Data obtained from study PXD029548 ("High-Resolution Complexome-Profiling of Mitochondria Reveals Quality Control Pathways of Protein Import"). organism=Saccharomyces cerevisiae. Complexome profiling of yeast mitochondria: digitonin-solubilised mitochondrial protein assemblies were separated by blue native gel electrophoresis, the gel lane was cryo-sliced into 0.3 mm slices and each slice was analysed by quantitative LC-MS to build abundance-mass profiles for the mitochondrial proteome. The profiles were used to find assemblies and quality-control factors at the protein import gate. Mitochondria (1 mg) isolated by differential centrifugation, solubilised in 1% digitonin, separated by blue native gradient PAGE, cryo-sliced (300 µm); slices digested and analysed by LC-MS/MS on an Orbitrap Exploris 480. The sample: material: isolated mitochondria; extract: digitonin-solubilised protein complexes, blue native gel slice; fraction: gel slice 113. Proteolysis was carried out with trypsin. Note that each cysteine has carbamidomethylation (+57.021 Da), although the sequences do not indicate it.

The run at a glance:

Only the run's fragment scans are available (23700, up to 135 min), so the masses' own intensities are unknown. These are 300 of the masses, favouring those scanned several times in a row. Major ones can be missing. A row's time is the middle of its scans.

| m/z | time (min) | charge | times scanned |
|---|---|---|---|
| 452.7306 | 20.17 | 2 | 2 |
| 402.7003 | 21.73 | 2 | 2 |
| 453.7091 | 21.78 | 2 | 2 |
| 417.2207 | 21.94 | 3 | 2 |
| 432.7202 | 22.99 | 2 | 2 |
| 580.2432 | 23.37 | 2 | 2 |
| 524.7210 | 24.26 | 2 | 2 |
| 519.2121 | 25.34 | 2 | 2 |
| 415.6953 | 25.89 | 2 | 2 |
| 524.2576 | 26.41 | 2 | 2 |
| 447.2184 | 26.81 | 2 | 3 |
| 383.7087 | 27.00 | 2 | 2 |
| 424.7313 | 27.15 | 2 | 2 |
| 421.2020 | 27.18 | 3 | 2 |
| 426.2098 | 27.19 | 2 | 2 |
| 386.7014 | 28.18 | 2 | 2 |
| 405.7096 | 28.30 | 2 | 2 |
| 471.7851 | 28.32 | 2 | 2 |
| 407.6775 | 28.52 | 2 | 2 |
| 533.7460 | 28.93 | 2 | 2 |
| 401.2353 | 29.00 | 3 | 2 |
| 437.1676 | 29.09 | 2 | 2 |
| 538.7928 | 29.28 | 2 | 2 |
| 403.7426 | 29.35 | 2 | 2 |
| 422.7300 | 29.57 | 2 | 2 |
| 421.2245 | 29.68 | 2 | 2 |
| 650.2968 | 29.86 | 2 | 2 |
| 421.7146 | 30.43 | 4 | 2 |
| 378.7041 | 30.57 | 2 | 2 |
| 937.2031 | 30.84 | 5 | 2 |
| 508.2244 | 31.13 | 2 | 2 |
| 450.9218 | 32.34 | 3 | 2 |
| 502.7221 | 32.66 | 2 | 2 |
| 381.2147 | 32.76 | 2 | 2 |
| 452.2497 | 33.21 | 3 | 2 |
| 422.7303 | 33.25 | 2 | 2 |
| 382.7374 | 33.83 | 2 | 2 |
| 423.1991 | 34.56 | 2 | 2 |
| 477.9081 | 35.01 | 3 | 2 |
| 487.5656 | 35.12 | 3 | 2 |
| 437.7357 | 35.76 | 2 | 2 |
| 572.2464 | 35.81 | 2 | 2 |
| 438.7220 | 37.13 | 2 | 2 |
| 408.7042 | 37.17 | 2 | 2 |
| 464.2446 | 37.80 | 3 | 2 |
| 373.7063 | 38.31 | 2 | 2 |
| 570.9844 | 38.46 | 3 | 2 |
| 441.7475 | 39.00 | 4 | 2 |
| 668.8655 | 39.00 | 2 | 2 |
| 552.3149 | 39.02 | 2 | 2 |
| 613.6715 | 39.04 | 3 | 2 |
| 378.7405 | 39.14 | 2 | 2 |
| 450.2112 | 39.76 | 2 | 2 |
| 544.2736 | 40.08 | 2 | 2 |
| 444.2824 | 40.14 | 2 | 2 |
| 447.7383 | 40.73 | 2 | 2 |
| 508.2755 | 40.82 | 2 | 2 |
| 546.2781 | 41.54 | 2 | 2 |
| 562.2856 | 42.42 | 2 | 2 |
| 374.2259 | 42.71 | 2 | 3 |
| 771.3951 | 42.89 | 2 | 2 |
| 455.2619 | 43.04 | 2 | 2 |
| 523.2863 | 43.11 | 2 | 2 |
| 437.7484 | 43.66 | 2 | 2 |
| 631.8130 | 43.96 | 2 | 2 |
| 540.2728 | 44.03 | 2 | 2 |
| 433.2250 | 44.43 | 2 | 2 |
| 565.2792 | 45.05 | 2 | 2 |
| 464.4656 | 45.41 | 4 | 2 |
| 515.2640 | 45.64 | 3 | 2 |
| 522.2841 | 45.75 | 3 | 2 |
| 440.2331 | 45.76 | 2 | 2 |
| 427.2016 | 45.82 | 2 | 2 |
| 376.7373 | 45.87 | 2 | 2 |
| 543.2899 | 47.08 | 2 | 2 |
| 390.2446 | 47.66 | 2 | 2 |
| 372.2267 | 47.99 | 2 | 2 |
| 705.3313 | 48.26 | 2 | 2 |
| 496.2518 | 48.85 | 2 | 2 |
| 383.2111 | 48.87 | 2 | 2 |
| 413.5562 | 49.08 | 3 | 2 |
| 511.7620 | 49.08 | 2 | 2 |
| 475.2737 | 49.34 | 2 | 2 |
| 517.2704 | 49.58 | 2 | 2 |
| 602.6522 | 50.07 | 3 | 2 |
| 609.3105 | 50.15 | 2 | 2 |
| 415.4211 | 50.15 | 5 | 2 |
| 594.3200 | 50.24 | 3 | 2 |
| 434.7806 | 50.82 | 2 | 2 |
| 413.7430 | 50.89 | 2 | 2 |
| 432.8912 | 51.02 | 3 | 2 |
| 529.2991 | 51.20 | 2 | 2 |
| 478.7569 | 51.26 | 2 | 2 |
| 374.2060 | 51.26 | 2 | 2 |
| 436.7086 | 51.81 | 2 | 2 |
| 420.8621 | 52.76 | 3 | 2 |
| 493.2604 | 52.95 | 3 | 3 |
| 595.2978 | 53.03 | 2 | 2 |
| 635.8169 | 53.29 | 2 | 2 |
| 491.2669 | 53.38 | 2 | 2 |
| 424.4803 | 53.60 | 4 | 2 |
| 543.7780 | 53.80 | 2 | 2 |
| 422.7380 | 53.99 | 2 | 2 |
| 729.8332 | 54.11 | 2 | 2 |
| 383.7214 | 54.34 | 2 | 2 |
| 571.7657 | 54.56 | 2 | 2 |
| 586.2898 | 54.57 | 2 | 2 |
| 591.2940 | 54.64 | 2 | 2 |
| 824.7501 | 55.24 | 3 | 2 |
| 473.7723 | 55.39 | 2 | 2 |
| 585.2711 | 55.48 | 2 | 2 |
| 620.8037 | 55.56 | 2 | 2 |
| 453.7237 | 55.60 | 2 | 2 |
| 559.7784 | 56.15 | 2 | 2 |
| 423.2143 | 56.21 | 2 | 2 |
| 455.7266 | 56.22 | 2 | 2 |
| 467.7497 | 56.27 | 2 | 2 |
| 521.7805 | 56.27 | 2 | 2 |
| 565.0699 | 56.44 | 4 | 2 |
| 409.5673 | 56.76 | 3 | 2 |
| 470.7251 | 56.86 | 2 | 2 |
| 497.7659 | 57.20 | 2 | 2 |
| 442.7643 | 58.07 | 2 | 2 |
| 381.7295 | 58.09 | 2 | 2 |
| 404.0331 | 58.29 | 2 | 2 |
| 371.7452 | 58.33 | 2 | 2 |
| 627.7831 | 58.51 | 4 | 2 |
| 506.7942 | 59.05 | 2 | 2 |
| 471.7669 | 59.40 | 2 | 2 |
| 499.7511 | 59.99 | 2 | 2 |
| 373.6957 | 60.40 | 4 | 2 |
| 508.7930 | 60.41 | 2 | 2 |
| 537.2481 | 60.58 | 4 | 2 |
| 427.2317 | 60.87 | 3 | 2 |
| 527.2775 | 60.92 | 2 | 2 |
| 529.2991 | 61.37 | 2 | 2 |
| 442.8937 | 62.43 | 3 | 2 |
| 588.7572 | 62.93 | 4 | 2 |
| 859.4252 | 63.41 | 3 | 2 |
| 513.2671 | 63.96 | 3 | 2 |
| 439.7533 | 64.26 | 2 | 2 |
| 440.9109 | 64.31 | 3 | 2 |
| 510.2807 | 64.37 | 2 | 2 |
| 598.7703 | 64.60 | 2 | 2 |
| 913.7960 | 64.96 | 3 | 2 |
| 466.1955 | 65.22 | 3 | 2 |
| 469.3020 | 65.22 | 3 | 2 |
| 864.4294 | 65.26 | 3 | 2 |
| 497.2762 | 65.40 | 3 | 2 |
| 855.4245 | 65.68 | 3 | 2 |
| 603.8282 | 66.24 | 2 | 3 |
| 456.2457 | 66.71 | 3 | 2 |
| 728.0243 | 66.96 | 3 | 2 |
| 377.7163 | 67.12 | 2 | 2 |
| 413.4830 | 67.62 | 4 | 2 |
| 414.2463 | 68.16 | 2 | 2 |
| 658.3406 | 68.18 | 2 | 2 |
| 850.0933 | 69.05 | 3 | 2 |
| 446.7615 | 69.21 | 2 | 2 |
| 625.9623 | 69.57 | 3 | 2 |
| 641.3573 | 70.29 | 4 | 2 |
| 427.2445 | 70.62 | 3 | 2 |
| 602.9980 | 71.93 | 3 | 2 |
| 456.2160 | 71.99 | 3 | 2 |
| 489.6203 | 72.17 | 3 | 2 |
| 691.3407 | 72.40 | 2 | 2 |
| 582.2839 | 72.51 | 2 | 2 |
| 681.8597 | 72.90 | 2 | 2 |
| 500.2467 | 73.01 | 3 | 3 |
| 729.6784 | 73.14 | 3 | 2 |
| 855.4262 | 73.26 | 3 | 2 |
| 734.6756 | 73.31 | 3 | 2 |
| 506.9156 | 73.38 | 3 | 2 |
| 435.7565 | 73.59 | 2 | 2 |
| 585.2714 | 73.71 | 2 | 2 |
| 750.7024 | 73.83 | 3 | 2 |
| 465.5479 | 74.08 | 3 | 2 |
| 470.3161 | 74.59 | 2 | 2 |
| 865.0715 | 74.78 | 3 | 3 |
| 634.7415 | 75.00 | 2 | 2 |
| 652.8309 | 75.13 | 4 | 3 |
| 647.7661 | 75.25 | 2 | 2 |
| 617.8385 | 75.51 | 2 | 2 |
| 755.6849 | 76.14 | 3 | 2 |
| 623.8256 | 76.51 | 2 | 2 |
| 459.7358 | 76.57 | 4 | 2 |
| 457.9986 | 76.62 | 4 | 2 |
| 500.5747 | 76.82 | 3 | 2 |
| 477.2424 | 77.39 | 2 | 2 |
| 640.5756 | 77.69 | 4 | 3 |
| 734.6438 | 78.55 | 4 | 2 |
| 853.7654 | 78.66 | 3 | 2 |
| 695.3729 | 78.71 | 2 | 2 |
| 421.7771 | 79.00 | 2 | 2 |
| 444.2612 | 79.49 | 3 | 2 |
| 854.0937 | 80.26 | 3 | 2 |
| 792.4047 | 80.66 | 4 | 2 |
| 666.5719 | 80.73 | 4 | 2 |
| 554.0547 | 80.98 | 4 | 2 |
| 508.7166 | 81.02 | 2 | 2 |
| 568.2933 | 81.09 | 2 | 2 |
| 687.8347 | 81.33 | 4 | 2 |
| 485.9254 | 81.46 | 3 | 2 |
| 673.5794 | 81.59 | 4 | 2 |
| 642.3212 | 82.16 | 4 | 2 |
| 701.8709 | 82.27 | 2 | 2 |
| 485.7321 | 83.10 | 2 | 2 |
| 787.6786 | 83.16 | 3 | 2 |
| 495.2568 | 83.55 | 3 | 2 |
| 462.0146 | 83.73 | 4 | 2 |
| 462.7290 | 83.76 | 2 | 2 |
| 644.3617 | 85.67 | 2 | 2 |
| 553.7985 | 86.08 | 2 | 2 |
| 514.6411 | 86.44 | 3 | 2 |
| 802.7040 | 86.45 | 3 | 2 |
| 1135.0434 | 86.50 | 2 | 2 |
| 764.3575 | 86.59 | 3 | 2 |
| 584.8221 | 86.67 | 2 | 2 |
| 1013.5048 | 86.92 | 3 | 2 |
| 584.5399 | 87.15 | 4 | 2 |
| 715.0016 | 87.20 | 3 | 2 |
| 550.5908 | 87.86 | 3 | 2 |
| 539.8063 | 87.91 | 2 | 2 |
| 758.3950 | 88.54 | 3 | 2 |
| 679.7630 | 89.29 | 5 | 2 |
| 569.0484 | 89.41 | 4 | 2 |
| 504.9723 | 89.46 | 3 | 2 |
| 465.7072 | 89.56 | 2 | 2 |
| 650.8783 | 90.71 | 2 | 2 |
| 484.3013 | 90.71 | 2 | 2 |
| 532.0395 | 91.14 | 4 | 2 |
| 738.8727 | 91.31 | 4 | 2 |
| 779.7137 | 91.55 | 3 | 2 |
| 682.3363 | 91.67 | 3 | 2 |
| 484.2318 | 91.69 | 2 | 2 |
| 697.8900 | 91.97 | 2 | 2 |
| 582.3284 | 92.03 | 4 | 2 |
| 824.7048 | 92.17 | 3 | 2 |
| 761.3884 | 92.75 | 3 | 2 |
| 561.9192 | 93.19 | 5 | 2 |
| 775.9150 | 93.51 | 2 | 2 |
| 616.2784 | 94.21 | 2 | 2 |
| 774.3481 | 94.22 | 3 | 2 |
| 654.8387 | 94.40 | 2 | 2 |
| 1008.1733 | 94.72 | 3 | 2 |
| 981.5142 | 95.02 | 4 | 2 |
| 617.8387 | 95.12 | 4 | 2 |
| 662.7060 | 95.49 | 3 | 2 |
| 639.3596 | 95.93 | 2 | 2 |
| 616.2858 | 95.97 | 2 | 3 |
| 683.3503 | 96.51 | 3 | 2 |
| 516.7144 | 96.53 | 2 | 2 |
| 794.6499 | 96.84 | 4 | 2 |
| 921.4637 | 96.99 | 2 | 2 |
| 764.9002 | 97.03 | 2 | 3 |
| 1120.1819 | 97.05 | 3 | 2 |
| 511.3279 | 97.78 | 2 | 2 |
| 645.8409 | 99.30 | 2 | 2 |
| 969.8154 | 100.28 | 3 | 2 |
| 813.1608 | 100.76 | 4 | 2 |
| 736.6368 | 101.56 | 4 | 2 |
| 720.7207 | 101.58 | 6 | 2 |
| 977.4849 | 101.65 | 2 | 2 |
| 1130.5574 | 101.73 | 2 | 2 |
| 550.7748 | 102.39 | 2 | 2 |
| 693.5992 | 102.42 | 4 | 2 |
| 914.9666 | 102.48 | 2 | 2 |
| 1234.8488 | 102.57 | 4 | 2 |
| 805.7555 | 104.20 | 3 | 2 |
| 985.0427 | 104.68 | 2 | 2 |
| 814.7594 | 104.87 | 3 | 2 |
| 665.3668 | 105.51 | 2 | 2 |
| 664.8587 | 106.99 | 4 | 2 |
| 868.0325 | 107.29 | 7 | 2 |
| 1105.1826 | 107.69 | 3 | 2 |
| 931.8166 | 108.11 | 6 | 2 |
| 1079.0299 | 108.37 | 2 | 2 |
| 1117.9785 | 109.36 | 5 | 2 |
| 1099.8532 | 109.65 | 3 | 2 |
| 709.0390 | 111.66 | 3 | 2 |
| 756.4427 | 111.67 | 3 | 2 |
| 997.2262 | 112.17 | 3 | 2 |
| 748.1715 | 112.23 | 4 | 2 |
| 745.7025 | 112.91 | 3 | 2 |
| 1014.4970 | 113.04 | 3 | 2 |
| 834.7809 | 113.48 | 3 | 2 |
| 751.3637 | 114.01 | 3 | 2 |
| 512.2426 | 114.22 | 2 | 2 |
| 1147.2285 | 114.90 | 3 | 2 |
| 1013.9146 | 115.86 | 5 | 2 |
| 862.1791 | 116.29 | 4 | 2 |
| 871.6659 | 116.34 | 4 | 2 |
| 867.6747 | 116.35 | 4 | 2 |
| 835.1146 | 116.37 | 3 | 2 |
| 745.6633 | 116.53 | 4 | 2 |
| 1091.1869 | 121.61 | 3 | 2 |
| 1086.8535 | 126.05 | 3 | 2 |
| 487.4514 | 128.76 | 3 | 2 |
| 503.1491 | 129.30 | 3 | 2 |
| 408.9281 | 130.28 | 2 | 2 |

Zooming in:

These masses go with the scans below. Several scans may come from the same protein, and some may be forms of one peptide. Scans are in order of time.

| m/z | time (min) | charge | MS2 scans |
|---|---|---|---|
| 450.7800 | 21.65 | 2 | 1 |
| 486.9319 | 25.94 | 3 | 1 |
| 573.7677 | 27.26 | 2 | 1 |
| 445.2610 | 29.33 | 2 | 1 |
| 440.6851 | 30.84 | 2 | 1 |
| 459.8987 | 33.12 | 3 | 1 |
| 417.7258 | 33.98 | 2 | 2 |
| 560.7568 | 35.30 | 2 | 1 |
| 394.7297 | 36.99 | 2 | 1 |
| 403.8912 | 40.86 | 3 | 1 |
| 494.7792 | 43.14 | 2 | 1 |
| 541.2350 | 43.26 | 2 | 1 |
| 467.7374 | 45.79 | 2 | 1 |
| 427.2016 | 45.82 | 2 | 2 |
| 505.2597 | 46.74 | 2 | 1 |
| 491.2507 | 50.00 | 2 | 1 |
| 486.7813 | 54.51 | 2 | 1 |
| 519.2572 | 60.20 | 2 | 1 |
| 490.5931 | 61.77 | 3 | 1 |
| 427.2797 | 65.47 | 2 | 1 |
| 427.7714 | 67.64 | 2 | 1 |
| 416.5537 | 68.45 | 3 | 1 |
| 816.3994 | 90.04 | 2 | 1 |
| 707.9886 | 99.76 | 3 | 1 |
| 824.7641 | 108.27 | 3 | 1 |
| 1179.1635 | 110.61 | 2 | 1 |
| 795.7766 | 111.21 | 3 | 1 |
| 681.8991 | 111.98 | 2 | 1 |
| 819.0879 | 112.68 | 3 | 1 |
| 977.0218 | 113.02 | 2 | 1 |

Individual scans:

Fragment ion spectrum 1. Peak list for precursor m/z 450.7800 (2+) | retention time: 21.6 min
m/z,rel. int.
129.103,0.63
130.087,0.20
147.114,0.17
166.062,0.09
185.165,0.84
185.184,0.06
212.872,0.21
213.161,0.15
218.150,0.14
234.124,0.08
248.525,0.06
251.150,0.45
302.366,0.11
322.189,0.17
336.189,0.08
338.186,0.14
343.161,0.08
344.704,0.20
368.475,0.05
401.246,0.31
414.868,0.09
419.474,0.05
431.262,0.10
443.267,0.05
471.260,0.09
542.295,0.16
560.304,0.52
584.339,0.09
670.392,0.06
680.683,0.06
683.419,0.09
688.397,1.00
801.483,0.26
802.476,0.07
Rank 1: VLKENVAK
Confidence: 99%
Protein: Large ribosomal subunit protein bL12m (MNP1, P53163)
Ion assignments: 688.397 = y6, 185.165 = a2, 129.103 = y1-H2O, 560.304 = y5, 401.246 = y7²⁺, 801.483 = y7, 130.087 = y1-NH3, 344.704 = y6²⁺, 147.114 = y1, 542.295 = y5-H2O, 213.161 = b2, 218.150 = y2, 431.262 = y4, 471.260 = internal-KENV, 584.339 = b5, 336.189 = y6-NH3²⁺, 343.161 = internal-ENV, 670.392 = y6-H2O

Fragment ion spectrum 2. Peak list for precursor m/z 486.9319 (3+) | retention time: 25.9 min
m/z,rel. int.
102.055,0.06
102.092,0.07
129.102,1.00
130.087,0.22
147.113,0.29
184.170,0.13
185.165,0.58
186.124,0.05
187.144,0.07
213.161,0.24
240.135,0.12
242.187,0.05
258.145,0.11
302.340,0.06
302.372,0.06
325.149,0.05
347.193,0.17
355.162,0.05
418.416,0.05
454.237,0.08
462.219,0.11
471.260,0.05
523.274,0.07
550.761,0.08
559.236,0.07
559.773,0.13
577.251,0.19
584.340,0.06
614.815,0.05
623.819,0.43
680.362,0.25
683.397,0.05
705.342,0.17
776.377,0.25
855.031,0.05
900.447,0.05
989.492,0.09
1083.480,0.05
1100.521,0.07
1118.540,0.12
Against scan 1, this peptide measures about 558.23 Da heavier. Shared peaks include scan 1's b2, b5 and y1. Moved by the same mass, divided by the ion's charge: that scan's y2 to 776.377 (y7 here), y4 to 989.492 (y9 here), y5 to 1118.540 (y10 here), y6²⁺ to 623.819 (y11²⁺ here), y7²⁺ to 680.362 (y12²⁺ here).
Rank 1: VLKENVAKDDAEK
Confidence: 99%
Protein: Large ribosomal subunit protein bL12m (MNP1, P53163)
Ion assignments: 129.102 = y1-H2O, 185.165 = a2, 623.819 = y11²⁺, 147.113 = y1, 776.377 = y7, 680.362 = y12²⁺, 213.161 = b2, 130.087 = y1-NH3, 577.251 = y5, 347.193 = y3, 705.342 = y6, 559.773 = y10²⁺, 1118.540 = y10, 462.219 = y4, 258.145 = y2-H2O, 989.492 = y9, 550.761 = y10-H2O²⁺, 1100.521 = y10-H2O, 559.236 = y5-H2O, 584.340 = b5, 102.055 = imm(E), 614.815 = y11-H2O²⁺, 242.187 = internal-LK, 471.260 = internal-KENV

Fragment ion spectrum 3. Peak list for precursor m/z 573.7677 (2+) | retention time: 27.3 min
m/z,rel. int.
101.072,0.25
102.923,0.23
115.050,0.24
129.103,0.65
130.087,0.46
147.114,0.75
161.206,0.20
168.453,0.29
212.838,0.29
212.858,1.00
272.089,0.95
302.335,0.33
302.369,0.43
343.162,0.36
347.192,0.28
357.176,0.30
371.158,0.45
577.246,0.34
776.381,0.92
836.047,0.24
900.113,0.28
Relative to scan 2, this peptide measures about 312.25 Da lighter. Shared peaks include that scan's y1, y3, y5 and y7. Moved by the same mass: that scan's b5 to 272.089 (b2 here).
Rank 1: [Formyl]-ENVAKDDAEK
Confidence: 90%
Protein: Large ribosomal subunit protein bL12m (MNP1, P53163)
Ion assignments: 272.089 = b2, 776.381 = y7, 147.114 = y1, 129.103 = y1-H2O, 130.087 = y1-NH3, 371.158 = b3, 343.162 = b6²⁺, 577.246 = y5, 347.192 = y3

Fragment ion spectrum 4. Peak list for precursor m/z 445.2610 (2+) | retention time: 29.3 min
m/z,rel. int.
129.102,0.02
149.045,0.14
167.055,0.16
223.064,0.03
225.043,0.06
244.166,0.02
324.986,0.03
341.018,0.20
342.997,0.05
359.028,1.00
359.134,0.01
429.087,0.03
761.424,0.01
Rank 1: KFVEAAPK
Confidence: 90%
Protein: Large ribosomal subunit protein bL12m (MNP1, P53163)
Ion assignments: 129.102 = y1-H2O, 244.166 = y2, 761.424 = y7

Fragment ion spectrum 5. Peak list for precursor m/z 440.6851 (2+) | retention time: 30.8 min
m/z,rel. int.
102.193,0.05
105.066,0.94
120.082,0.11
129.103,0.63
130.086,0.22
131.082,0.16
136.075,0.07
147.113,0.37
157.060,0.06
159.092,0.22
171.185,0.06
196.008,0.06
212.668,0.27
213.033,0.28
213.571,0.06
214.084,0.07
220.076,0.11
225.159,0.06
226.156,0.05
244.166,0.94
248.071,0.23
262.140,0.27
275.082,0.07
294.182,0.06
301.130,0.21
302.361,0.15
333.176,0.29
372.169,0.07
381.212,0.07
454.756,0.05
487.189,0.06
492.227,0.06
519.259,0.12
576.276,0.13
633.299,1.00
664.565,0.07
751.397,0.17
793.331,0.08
Rank 1: SCGGWADK
Confidence: 99%
Protein: Aldehyde dehydrogenase 5, mitochondrial (ALD5, P40047)
Ion assignments: 633.299 = y6, 129.103 = y1-H2O, 147.113 = y1, 333.176 = y3, 262.140 = y2, 248.071 = b2, 130.086 = y1-NH3, 159.092 = imm(W), 301.130 = internal-GGW, 576.276 = y5, 519.259 = y4, 220.076 = a2, 793.331 = y7, 275.082 = internal-CGG, 372.169 = internal-GGWA

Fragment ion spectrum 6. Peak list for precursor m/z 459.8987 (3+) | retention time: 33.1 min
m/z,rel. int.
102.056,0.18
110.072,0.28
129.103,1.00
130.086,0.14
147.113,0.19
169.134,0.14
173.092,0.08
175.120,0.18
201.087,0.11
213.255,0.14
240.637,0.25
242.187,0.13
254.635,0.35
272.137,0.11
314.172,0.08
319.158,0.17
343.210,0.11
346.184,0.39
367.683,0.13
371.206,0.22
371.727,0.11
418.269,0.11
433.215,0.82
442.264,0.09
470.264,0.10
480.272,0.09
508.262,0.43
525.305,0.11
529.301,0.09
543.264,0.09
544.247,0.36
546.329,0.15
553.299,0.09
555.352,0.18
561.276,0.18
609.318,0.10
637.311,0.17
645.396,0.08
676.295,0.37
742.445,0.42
Rank 1: LKAELM[Oxidation]DQSGNR
Confidence: 99%
Protein: Uncharacterized mitochondrial membrane protein FMP10 (FMP10, P40098)
Ion assignments: 433.215 = y4, 346.184 = y3, 676.295 = y6, 544.247 = y5-NH3, 102.056 = imm(E), 561.276 = y5, 555.352 = b5, 175.120 = y1, 242.187 = b2, 272.137 = y2-NH3, 543.264 = y5-H2O, 442.264 = b4, 314.172 = internal-AEL

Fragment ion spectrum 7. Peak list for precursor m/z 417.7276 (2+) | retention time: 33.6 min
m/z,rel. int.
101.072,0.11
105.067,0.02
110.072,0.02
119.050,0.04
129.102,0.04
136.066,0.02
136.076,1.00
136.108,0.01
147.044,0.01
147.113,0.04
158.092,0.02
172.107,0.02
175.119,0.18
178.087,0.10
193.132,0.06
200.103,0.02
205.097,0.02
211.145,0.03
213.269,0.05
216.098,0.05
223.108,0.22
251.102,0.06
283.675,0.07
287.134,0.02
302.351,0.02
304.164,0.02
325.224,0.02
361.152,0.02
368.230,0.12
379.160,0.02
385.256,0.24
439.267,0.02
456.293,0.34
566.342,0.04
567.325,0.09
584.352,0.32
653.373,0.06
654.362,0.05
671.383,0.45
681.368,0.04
Rank 1: YSQAPLR
Confidence: 99%
Protein: Aldehyde dehydrogenase 5, mitochondrial (ALD5, P40047)
Ion assignments: 136.076 = imm(Y), 671.383 = y6, 456.293 = y4, 584.352 = y5, 385.256 = y3, 223.108 = a2, 175.119 = y1, 368.230 = y3-NH3, 101.072 = imm(Q), 567.325 = y5-NH3, 251.102 = b2, 653.373 = y6-H2O, 216.098 = internal-SQ, 654.362 = y6-NH3, 211.145 = internal-PL, 361.152 = b3-H2O, 200.103 = internal-QA, 287.134 = internal-SQA, 439.267 = y4-NH3, 379.160 = b3, 172.107 = internal-QA-CO, 158.092 = y1-NH3

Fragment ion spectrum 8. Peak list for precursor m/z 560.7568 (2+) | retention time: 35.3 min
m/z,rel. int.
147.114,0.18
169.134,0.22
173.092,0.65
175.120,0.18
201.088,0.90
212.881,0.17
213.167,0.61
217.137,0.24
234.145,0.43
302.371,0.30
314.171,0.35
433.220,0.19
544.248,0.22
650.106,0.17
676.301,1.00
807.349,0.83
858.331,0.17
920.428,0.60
Relative to scan 6, this peptide measures about 257.18 Da lighter. Shared peaks include scan 6's y1, y4 and y6.
Rank 1: AELMDQSGNR
Confidence: 99%
Protein: Uncharacterized mitochondrial membrane protein FMP10 (FMP10, P40098)
Ion assignments: 676.301 = y6, 201.088 = b2, 807.349 = y7, 173.092 = a2, 920.428 = y8, 314.171 = b3, 544.248 = y5-NH3, 433.220 = y4, 175.120 = y1

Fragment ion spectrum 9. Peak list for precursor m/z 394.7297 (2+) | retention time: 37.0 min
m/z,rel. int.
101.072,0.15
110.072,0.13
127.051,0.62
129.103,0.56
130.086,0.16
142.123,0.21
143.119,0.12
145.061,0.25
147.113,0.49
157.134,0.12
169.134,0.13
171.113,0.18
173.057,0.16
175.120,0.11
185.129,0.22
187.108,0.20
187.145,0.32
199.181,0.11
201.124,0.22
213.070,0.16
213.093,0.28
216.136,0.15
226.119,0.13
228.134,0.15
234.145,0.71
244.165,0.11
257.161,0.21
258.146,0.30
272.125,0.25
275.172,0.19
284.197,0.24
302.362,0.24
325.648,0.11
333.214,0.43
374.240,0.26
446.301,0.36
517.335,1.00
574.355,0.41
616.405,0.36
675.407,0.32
Rank 1: GDVALVSK
Confidence: 99%
Protein: Aldehyde dehydrogenase 5, mitochondrial (ALD5, P40047)
Ion assignments: 517.335 = y5, 234.145 = y2, 129.103 = y1-H2O, 147.113 = y1, 333.214 = y3, 616.405 = y6, 446.301 = y4, 272.125 = b3, 145.061 = a2, 284.197 = internal-VAL, 173.057 = b2, 130.086 = y1-NH3, 216.136 = y2-H2O

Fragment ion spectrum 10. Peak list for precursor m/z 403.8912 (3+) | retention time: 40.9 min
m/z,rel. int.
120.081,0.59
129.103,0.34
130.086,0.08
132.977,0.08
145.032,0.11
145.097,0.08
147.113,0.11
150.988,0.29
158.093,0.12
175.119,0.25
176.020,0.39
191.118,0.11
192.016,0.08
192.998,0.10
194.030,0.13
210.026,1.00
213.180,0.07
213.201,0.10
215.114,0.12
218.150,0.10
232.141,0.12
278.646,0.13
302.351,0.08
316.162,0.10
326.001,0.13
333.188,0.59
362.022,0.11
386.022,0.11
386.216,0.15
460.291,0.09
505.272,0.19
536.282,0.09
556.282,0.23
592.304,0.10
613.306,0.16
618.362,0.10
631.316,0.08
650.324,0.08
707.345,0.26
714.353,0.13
Rank 1: KIAFTGSTATGR
Confidence: 99%
Protein: Aldehyde dehydrogenase 5, mitochondrial (ALD5, P40047)
Ion assignments: 333.188 = y3, 120.081 = imm(F), 175.119 = y1, 505.272 = y5, 386.216 = y4-H2O, 232.141 = y2, 215.114 = y2-NH3, 158.093 = y1-NH3, 592.304 = y6, 316.162 = y3-NH3, 618.362 = b6, 460.291 = b4, 631.316 = y7-H2O

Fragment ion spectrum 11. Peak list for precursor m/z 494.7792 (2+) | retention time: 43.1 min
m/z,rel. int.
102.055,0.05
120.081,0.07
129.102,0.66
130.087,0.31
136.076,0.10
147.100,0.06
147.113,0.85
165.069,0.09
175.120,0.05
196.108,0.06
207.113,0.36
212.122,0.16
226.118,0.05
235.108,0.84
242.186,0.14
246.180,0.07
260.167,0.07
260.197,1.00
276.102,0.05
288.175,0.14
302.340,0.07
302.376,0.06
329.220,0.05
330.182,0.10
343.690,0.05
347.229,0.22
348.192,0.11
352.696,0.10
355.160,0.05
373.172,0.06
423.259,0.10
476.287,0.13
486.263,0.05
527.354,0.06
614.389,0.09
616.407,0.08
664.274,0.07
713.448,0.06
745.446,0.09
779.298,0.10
Rank 1: M[Oxidation]QVSPAIVK
Confidence: 99%
Protein: Protein SCM4 (SCM4, P32564)
Ion assignments: 147.113 = y1, 129.102 = y1-H2O, 130.087 = y1-NH3, 614.389 = y6, 246.180 = y2, 527.354 = y5, 713.448 = y7, 486.263 = prec-NH3²⁺, 276.102 = b2

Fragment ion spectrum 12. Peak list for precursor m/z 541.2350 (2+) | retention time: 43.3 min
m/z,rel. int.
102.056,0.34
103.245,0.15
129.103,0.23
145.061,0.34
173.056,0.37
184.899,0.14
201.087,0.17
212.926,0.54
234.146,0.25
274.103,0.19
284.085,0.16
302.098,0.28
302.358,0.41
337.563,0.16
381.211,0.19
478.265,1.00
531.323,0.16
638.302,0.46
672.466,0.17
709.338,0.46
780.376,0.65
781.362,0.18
Rank 1: DGEAACPFSK
Confidence: 99%
Protein: Protein SCM4 (SCM4, P32564)
Ion assignments: 478.265 = y4, 780.376 = y7, 709.338 = y6, 638.302 = y5, 173.056 = b2, 145.061 = a2, 102.056 = imm(E), 302.098 = b3, 234.146 = y2, 129.103 = y1-H2O, 274.103 = a3, 381.211 = y3, 201.087 = internal-EA, 284.085 = b3-H2O

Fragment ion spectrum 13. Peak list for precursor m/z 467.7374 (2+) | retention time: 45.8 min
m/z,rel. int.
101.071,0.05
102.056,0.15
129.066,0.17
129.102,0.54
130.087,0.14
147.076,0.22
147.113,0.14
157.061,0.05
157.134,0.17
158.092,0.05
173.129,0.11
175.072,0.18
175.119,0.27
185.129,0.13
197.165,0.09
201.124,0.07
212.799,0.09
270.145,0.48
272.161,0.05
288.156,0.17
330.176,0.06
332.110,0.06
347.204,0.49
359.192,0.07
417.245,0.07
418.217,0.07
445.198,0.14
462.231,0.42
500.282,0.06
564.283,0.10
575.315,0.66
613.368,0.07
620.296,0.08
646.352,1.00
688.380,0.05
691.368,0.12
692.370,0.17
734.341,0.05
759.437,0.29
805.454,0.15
Rank 1: AGELM[Oxidation]IER
Confidence: 90%
Protein: ABC1 family protein YPL109C, mitochondrial (YPL109C, Q02981)
Ion assignments: 175.119 = y1, 129.066 = b2, 102.056 = imm(E), 564.283 = y4, 417.245 = y3, 613.368 = y5-CH4SO, 500.282 = y4-CH4SO, 330.176 = y5-H2O²⁺, 158.092 = y1-NH3, 101.071 = a2

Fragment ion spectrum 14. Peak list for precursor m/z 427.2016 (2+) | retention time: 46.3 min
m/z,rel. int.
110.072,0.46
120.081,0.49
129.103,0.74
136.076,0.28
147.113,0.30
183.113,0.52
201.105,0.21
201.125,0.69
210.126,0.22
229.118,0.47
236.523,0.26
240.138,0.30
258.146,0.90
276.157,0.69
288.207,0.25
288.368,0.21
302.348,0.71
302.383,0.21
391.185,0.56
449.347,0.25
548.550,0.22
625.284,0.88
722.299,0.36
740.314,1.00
Rank 1: LDSFDT[Formyl]K
Confidence: 90%
Protein: Large ribosomal subunit protein bL12m (MNP1, P53163)
Ion assignments: 740.314 = y6, 258.146 = y2-H2O, 625.284 = y5, 129.103 = y1-H2O, 276.157 = y2, 201.125 = a2, 391.185 = y3, 120.081 = imm(F), 229.118 = b2, 722.299 = y6-H2O, 147.113 = y1

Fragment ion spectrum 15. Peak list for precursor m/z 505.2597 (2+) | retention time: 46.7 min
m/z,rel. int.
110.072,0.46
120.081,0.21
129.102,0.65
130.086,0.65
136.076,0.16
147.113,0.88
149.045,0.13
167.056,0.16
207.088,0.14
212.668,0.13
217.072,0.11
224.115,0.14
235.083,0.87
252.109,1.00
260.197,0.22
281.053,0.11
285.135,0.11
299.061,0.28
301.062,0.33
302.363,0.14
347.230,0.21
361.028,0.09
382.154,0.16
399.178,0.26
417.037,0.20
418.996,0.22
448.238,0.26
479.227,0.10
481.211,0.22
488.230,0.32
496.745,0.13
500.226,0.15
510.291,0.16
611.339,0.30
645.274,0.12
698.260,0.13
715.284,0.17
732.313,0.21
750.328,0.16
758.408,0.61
Rank 1: NHFTYSIK
Confidence: 99%
Protein: Aldehyde dehydrogenase 5, mitochondrial (ALD5, P40047)
Ion assignments: 252.109 = b2, 147.113 = y1, 235.083 = b2-NH3, 130.086 = y1-NH3, 129.102 = y1-H2O, 758.408 = y6, 110.072 = imm(H), 611.339 = y5, 448.238 = y7²⁺, 399.178 = b3, 260.197 = y2, 732.313 = b6-H2O, 347.230 = y3, 120.081 = imm(F), 382.154 = b3-NH3, 750.328 = b6, 136.076 = imm(Y), 510.291 = y4, 500.226 = b4, 224.115 = a2, 496.745 = prec-NH3²⁺, 645.274 = b5-H2O, 285.135 = internal-HF

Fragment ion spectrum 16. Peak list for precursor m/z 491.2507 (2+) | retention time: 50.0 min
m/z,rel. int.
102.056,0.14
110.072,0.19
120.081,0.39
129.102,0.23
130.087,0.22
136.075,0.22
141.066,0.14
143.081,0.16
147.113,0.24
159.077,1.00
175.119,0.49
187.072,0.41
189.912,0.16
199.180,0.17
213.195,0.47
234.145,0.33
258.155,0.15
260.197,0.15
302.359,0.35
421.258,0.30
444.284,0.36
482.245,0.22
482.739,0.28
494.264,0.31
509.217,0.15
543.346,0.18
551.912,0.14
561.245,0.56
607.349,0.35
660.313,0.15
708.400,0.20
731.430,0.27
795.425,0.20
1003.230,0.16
Rank 1: DASTLSM[Oxidation]LK
Confidence: 98%
Protein: ABC1 family protein YPL109C, mitochondrial (YPL109C, Q02981)
Ion assignments: 159.077 = a2, 187.072 = b2, 607.349 = y5, 494.264 = y4, 482.739 = prec-NH3²⁺, 731.430 = y7-CH4SO, 147.113 = y1, 129.102 = y1-H2O, 482.245 = prec-H2O²⁺, 130.087 = y1-NH3, 795.425 = y7, 708.400 = y6, 543.346 = y5-CH4SO, 260.197 = y2

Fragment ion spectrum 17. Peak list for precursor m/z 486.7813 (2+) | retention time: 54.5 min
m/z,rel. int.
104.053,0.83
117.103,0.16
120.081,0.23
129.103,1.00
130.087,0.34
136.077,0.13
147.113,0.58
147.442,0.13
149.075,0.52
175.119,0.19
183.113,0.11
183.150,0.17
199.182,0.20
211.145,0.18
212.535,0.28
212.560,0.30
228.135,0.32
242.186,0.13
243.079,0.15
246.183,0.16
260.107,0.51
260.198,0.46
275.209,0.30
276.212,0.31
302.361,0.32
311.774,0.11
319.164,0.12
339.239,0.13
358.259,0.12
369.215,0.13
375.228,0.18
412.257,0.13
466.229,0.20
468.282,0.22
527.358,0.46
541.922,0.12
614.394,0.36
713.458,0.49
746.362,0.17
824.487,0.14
Compared with scan 11, this peptide measures about 16.00 Da lighter. Recurring here: that scan's y1, y2, y5, y6 and y7. Shifted by that mass: that scan's b2 to 260.107.
Rank 1: MQVSPAIVK
Confidence: 99%
Protein: Protein SCM4 (SCM4, P32564)
Ion assignments: 129.103 = y1-H2O, 104.053 = imm(M), 147.113 = y1, 260.107 = b2, 713.458 = y7, 527.358 = y5, 614.394 = y6, 130.087 = y1-NH3, 246.183 = y2, 243.079 = b2-NH3, 824.487 = y8-NH3, 412.257 = y8-H2O²⁺, 369.215 = internal-SPAI

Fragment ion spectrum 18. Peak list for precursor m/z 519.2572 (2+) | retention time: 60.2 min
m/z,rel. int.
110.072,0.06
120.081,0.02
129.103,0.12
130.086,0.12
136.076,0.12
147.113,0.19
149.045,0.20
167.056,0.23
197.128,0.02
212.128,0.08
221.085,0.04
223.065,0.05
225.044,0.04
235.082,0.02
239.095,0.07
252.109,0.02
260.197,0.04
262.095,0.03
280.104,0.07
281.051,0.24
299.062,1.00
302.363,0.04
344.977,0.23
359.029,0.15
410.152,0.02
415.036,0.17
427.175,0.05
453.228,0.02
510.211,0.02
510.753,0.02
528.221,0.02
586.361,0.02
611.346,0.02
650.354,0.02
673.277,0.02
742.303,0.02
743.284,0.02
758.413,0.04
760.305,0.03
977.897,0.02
Against scan 15, this peptide measures about 28.00 Da heavier. The peaks in common include that scan's y1, y2, y5 and y6. Moved by the same mass: that scan's b2 to 280.104, b3 to 427.175, b4 to 528.221.
Rank 1: [Formyl]-NHFTYSIK
Confidence: 90%
Protein: Aldehyde dehydrogenase 5, mitochondrial (ALD5, P40047)
Ion assignments: 147.113 = y1, 129.103 = y1-H2O, 130.086 = y1-NH3, 136.076 = imm(Y), 280.104 = b2, 110.072 = imm(H), 427.175 = b3, 758.413 = y6, 260.197 = y2, 760.305 = b6-H2O, 262.095 = b2-H2O, 611.346 = y5, 252.109 = a2, 510.211 = b4-H2O, 528.221 = b4, 673.277 = b5-H2O, 120.081 = imm(F)

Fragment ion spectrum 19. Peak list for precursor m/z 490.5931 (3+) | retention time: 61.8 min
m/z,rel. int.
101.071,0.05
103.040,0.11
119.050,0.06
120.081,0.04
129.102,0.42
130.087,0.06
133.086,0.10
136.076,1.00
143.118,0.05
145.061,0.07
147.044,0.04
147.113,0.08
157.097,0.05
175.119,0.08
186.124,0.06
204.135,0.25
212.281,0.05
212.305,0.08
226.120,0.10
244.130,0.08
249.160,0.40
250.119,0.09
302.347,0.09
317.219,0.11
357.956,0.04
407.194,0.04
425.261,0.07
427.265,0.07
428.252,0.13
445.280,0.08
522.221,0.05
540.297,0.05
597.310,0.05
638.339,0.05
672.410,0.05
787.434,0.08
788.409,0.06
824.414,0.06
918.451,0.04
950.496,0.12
Rank 1: YIDKYDNIQIGK
Confidence: 99%
Protein: ABC1 family protein YPL109C, mitochondrial (YPL109C, Q02981)
Ion assignments: 136.076 = imm(Y), 129.102 = y1-H2O, 249.160 = a2, 204.135 = y2, 428.252 = y4-NH3, 950.496 = y8, 317.219 = y3, 147.113 = y1, 244.130 = internal-DK, 787.434 = y7, 445.280 = y4, 427.265 = y4-H2O, 130.087 = y1-NH3, 186.124 = y2-H2O, 522.221 = internal-DKYD, 597.310 = y10²⁺, 672.410 = y6, 101.071 = imm(Q), 407.194 = internal-DKY

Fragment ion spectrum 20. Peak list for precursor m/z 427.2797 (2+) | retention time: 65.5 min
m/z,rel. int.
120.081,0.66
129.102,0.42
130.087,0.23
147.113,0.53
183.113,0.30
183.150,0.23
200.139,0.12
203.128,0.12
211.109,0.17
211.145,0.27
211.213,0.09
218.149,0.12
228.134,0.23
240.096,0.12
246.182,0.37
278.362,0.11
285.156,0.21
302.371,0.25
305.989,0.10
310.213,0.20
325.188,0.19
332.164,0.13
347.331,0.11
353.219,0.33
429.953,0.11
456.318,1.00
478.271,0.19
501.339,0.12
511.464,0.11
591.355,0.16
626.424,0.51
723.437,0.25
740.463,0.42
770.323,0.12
Rank 1: LNGLPIVK
Confidence: 99%
Protein: Uncharacterized mitochondrial membrane protein FMP10 (FMP10, P40098)
Ion assignments: 456.318 = y4, 147.113 = y1, 626.424 = y6, 740.463 = y7, 129.102 = y1-H2O, 246.182 = y2, 211.145 = internal-LP, 723.437 = y7-NH3, 228.134 = b2, 183.150 = internal-LP-CO, 130.087 = y1-NH3, 285.156 = b3, 310.213 = internal-PIV, 478.271 = b5-NH3, 211.109 = b2-NH3, 591.355 = b6-NH3, 200.139 = a2

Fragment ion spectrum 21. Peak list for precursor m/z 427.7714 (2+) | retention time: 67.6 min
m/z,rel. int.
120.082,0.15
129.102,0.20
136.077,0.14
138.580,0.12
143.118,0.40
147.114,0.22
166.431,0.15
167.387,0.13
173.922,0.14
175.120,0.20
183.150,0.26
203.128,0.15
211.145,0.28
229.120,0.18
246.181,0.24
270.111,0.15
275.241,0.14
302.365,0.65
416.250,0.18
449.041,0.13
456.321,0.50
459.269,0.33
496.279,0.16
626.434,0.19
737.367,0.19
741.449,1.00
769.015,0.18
Compared with scan 20, this peptide measures about 0.98 Da heavier. Shared peaks include scan 20's y1, y2, y4 and y6. Shifted by that mass: scan 20's b2 to 229.120, y7 to 741.449.
Rank 1: LN[Deamidated]GLPIVK
Confidence: 99%
Protein: Uncharacterized mitochondrial membrane protein FMP10 (FMP10, P40098)
Ion assignments: 741.449 = y7, 456.321 = y4, 246.181 = y2, 147.114 = y1, 129.102 = y1-H2O, 626.434 = y6, 229.120 = b2, 496.279 = b5

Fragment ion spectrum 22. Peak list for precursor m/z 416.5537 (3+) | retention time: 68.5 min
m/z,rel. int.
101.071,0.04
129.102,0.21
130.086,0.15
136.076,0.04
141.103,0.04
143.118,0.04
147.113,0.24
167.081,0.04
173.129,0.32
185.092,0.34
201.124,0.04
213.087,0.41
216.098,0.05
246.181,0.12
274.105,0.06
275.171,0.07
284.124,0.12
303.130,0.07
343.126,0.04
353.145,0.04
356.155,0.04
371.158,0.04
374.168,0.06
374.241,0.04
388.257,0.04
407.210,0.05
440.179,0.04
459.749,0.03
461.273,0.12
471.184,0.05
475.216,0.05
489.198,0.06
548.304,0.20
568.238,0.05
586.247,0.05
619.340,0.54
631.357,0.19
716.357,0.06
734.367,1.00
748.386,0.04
Rank 1: ETVGLYHLGMK
Confidence: 90%
Protein: Uncharacterized mitochondrial membrane protein FMP10 (FMP10, P40098)
Ion assignments: 213.087 = b2-H2O, 147.113 = y1, 129.102 = y1-H2O, 130.086 = y1-NH3, 136.076 = imm(Y), 748.386 = y6, 459.749 = y8²⁺

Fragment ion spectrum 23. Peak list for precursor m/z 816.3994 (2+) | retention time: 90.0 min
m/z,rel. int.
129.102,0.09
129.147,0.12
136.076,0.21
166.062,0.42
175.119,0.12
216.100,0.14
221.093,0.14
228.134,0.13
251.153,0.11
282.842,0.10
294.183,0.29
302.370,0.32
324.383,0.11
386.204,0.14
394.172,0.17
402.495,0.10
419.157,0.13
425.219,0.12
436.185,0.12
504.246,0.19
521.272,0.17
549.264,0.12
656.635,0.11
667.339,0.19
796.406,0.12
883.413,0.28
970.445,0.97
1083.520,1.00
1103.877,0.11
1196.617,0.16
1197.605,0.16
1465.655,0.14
Rank 1: YGTNIISSELESYR
Confidence: 99%
Protein: ABC1 family protein YPL109C, mitochondrial (YPL109C, Q02981)
Ion assignments: 1083.520 = y9, 970.445 = y8, 883.413 = y7, 136.076 = imm(Y), 667.339 = y5, 521.272 = a5, 1196.617 = y10, 221.093 = b2, 386.204 = internal-GTNI, 419.157 = b4-NH3, 228.134 = internal-NI, 436.185 = b4, 175.119 = y1, 425.219 = y3, 549.264 = b5

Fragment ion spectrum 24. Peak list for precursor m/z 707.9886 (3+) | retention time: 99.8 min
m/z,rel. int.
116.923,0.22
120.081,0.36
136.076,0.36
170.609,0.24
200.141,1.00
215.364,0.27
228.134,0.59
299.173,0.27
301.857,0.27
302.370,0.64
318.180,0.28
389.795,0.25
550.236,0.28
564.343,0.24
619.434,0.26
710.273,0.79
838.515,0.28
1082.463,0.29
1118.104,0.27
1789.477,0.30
Rank 1: NIAFGIFYNSGEVCCAGSR
Confidence: 60%
Protein: Aldehyde dehydrogenase 5, mitochondrial (ALD5, P40047), if the peptide is right
Ion assignments: 200.141 = a2, 710.273 = y6, 228.134 = b2, 120.081 = imm(F), 136.076 = imm(Y), 550.236 = y5, 318.180 = internal-FGI, 299.173 = b3

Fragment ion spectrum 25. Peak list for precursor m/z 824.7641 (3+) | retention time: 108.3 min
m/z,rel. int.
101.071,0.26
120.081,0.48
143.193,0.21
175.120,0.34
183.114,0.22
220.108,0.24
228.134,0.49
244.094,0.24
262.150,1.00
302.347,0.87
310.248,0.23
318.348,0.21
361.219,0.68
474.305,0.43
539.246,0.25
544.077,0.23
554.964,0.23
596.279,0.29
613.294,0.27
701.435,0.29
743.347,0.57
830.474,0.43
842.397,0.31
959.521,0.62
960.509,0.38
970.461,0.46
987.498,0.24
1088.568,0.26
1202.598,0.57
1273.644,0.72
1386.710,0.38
Rank 1: QLENAGFVQVIANEEENLLVSR
Confidence: 99%
Protein: Uncharacterized mitochondrial membrane protein FMP10 (FMP10, P40098)
Ion assignments: 262.150 = y2, 1273.644 = y11, 361.219 = y3, 959.521 = y8, 743.347 = b7-NH3, 1202.598 = y10, 228.134 = internal-VQ, 120.081 = imm(F), 970.461 = b9-NH3, 474.305 = y4, 830.474 = y7, 1386.710 = y12, 175.120 = y1, 842.397 = b8-NH3, 701.435 = y6, 596.279 = b6-NH3, 613.294 = b6, 1088.568 = y9, 101.071 = a1, 539.246 = b5-NH3, 244.094 = internal-EN, 987.498 = b9

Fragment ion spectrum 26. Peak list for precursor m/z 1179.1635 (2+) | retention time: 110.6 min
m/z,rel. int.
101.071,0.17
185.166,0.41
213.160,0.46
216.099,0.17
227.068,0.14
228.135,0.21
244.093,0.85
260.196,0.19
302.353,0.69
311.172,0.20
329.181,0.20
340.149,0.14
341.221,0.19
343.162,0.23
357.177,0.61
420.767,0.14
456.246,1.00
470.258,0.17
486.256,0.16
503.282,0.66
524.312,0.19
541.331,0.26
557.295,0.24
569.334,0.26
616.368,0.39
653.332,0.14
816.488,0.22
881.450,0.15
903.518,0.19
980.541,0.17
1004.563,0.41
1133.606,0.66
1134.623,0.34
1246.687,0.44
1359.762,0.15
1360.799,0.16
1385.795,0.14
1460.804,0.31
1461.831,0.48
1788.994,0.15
Rank 1: IVQDISQLTLLETSSLINELK
Confidence: 99%
Protein: Large ribosomal subunit protein bL12m (MNP1, P53163)
Ion assignments: 456.246 = b4, 244.093 = internal-QD, 503.282 = y4, 1133.606 = y10, 357.177 = internal-QDI, 213.160 = b2, 1246.687 = y11, 185.166 = a2, 1004.563 = y9, 616.368 = y5, 1460.804 = y13, 541.331 = a5, 569.334 = b5, 343.162 = internal-VQD, 816.488 = y7, 228.135 = internal-VQ, 329.181 = internal-ISQ, 311.172 = internal-ISQ-H2O, 903.518 = y8, 260.196 = y2, 341.221 = b3, 980.541 = b9-H2O, 216.099 = internal-SQ, 101.071 = imm(Q), 470.258 = internal-LINE, 486.256 = y4-NH3, 1359.762 = y12, 1788.994 = y16

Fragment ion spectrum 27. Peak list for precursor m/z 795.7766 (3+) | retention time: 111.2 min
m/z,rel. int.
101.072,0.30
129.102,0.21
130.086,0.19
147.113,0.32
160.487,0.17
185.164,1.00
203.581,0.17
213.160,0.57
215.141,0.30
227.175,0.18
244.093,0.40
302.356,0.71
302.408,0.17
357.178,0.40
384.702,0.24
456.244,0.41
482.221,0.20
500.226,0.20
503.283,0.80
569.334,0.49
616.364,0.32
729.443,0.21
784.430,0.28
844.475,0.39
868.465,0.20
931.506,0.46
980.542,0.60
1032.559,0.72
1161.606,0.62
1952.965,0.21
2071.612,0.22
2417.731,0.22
Against scan 26, the neutral mass is about 28.00 Da heavier. Recurring here: that scan's b2, b4, b5, y4 and y5. Shifted by that mass: scan 26's y7 to 844.475, y8 to 931.506, y9 to 1032.559, y10 to 1161.606.
Rank 1: IVQDISQLTLLETSS[Formyl]LINELK
Confidence: 90%
Protein: Large ribosomal subunit protein bL12m (MNP1, P53163)
Ion assignments: 185.164 = a2, 503.283 = y4, 1032.559 = y9, 1161.606 = y10, 980.542 = b9-H2O, 213.160 = b2, 569.334 = b5, 931.506 = y8, 456.244 = b4, 244.093 = internal-QD, 357.178 = internal-QDI, 844.475 = y7, 147.113 = y1, 616.364 = y5, 215.141 = internal-LT, 101.072 = imm(Q), 784.430 = b7, 729.443 = y6, 129.102 = y1-H2O, 130.086 = y1-NH3, 227.175 = internal-LL

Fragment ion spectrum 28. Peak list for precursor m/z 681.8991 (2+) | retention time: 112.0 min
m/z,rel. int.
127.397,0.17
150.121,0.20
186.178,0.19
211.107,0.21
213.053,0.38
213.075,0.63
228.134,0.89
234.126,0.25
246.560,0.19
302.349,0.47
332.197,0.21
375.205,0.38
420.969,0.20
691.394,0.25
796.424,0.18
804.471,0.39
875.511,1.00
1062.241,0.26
Rank 1: INFIALFNALAR
Confidence: 90%
Protein: ABC1 family protein YPL109C, mitochondrial (YPL109C, Q02981)
Ion assignments: 875.511 = y8, 228.134 = b2, 804.471 = y7, 375.205 = b3, 691.394 = y6, 332.197 = internal-FIA, 211.107 = b2-NH3

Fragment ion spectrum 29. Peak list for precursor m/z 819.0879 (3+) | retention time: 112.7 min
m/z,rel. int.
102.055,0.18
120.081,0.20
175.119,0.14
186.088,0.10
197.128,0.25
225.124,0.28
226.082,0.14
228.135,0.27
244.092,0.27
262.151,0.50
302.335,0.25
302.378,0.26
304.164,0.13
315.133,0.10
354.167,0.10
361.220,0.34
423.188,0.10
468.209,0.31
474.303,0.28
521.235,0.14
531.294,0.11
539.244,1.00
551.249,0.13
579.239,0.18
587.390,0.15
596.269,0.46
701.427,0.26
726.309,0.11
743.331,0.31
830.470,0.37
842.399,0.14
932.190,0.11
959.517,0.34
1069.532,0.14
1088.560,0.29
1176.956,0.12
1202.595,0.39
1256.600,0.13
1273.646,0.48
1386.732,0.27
Compared with scan 25, this peptide measures about 17.03 Da lighter. The peaks in common include scan 25's y4, y6, y7, y8, y9, y10, y11 and y12. Moved by the same mass: scan 25's b6 to 596.269.
Rank 1: [Gln->pyro-Glu]-QLENAGFVQVIANEEENLLVSR
Confidence: 99%
Protein: Uncharacterized mitochondrial membrane protein FMP10 (FMP10, P40098)
Ion assignments: 539.244 = b5, 262.151 = y2, 1273.646 = y11, 596.269 = b6, 1202.595 = y10, 830.470 = y7, 959.517 = y8, 361.220 = y3, 468.209 = b4, 743.331 = b7, 1088.560 = y9, 225.124 = b2, 474.303 = y4, 228.135 = internal-VQ, 244.092 = internal-EN, 1386.732 = y12, 701.427 = y6, 197.128 = a2, 120.081 = imm(F), 102.055 = imm(E), 579.239 = b6-NH3, 587.390 = y5, 175.119 = y1, 226.082 = internal-EN-H2O, 521.235 = b5-H2O, 842.399 = b8, 1069.532 = b10, 1256.600 = y11-NH3, 304.164 = internal-GFV, 726.309 = b7-NH3, 186.088 = internal-NA, 354.167 = b3

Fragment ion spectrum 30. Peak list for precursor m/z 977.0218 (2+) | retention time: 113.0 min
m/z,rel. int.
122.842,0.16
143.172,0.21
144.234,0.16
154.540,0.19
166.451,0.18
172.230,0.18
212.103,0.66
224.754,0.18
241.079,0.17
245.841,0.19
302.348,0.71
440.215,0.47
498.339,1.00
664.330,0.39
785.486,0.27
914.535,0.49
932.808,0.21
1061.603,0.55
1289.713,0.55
Rank 1: [Gln->pyro-Glu]-QLDPNLDLFESSLPILR
Confidence: 90%
Protein: ABC1 family protein YPL109C, mitochondrial (YPL109C, Q02981)
Ion assignments: 498.339 = y4, 212.103 = internal-PN, 1289.713 = y11, 1061.603 = y9, 914.535 = y8, 440.215 = internal-LDPN, 664.330 = b6, 785.486 = y7

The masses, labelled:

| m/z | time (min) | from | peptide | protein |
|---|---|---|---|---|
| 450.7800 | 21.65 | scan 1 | VLKENVAK | MNP1 |
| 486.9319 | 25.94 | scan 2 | VLKENVAKDDAEK | MNP1 |
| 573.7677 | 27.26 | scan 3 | [Formyl]-ENVAKDDAEK | MNP1 |
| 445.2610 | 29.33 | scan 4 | KFVEAAPK | MNP1 |
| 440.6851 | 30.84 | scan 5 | SCGGWADK | ALD5 |
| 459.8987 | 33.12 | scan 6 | LKAELM[Oxidation]DQSGNR | FMP10 |
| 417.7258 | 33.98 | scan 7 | YSQAPLR | ALD5 |
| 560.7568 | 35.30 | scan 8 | AELMDQSGNR | FMP10 |
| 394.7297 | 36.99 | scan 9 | GDVALVSK | ALD5 |
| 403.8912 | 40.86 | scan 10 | KIAFTGSTATGR | ALD5 |
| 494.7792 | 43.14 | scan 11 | M[Oxidation]QVSPAIVK | SCM4 |
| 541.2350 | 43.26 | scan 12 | DGEAACPFSK | SCM4 |
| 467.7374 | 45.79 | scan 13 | AGELM[Oxidation]IER | YPL109C |
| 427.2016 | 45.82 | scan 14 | LDSFDT[Formyl]K | MNP1 |
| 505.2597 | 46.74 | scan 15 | NHFTYSIK | ALD5 |
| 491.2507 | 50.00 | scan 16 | DASTLSM[Oxidation]LK | YPL109C |
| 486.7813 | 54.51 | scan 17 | MQVSPAIVK | SCM4 |
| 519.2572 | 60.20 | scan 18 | [Formyl]-NHFTYSIK | ALD5 |
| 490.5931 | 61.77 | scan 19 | YIDKYDNIQIGK | YPL109C |
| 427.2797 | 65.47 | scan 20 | LNGLPIVK | FMP10 |
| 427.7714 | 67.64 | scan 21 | LN[Deamidated]GLPIVK | FMP10 |
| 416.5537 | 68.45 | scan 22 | ETVGLYHLGMK | FMP10 |
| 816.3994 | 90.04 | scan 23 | YGTNIISSELESYR | YPL109C |
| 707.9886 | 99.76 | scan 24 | NIAFGIFYNSGEVCCAGSR (uncertain) | ALD5, if the peptide is right |
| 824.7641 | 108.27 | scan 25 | QLENAGFVQVIANEEENLLVSR | FMP10 |
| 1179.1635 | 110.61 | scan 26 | IVQDISQLTLLETSSLINELK | MNP1 |
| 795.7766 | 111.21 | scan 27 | IVQDISQLTLLETSS[Formyl]LINELK | MNP1 |
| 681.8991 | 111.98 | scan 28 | INFIALFNALAR | YPL109C |
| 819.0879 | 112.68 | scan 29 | [Gln->pyro-Glu]-QLENAGFVQVIANEEENLLVSR | FMP10 |
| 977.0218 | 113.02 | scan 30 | [Gln->pyro-Glu]-QLDPNLDLFESSLPILR | YPL109C |

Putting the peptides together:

- Scans 1, 2, 3, 4, 14, 26 and 27: 6 peptides of Large ribosomal subunit protein bL12m (MNP1, P53163). These scans cover residues 57-77, 131-137 and 159-179 of its 194 residues.
- Scans 5, 7, 9, 10, 15 and 18: 5 peptides of Aldehyde dehydrogenase 5, mitochondrial (ALD5, P40047). These scans cover residues 23-29, 141-148, 152-159, 170-177 and 261-272 of its 520 residues. Scan 24 may belong here too.
- Scans 6, 8, 20, 21, 22, 25 and 29: 5 peptides of Uncharacterized mitochondrial membrane protein FMP10 (FMP10, P40098). These scans cover residues 81-110, 132-142 and 213-224 of its 244 residues.
- Scans 11, 12 and 17: 2 peptides of Protein SCM4 (SCM4, P32564). These scans cover residues 1-9 and 132-141 of its 187 residues.
- Scans 13, 16, 19, 23, 28 and 30: 6 peptides of ABC1 family protein YPL109C, mitochondrial (YPL109C, Q02981). These scans cover residues 255-266, 428-441, 490-501, 507-514, 588-604 and 618-626 of its 657 residues.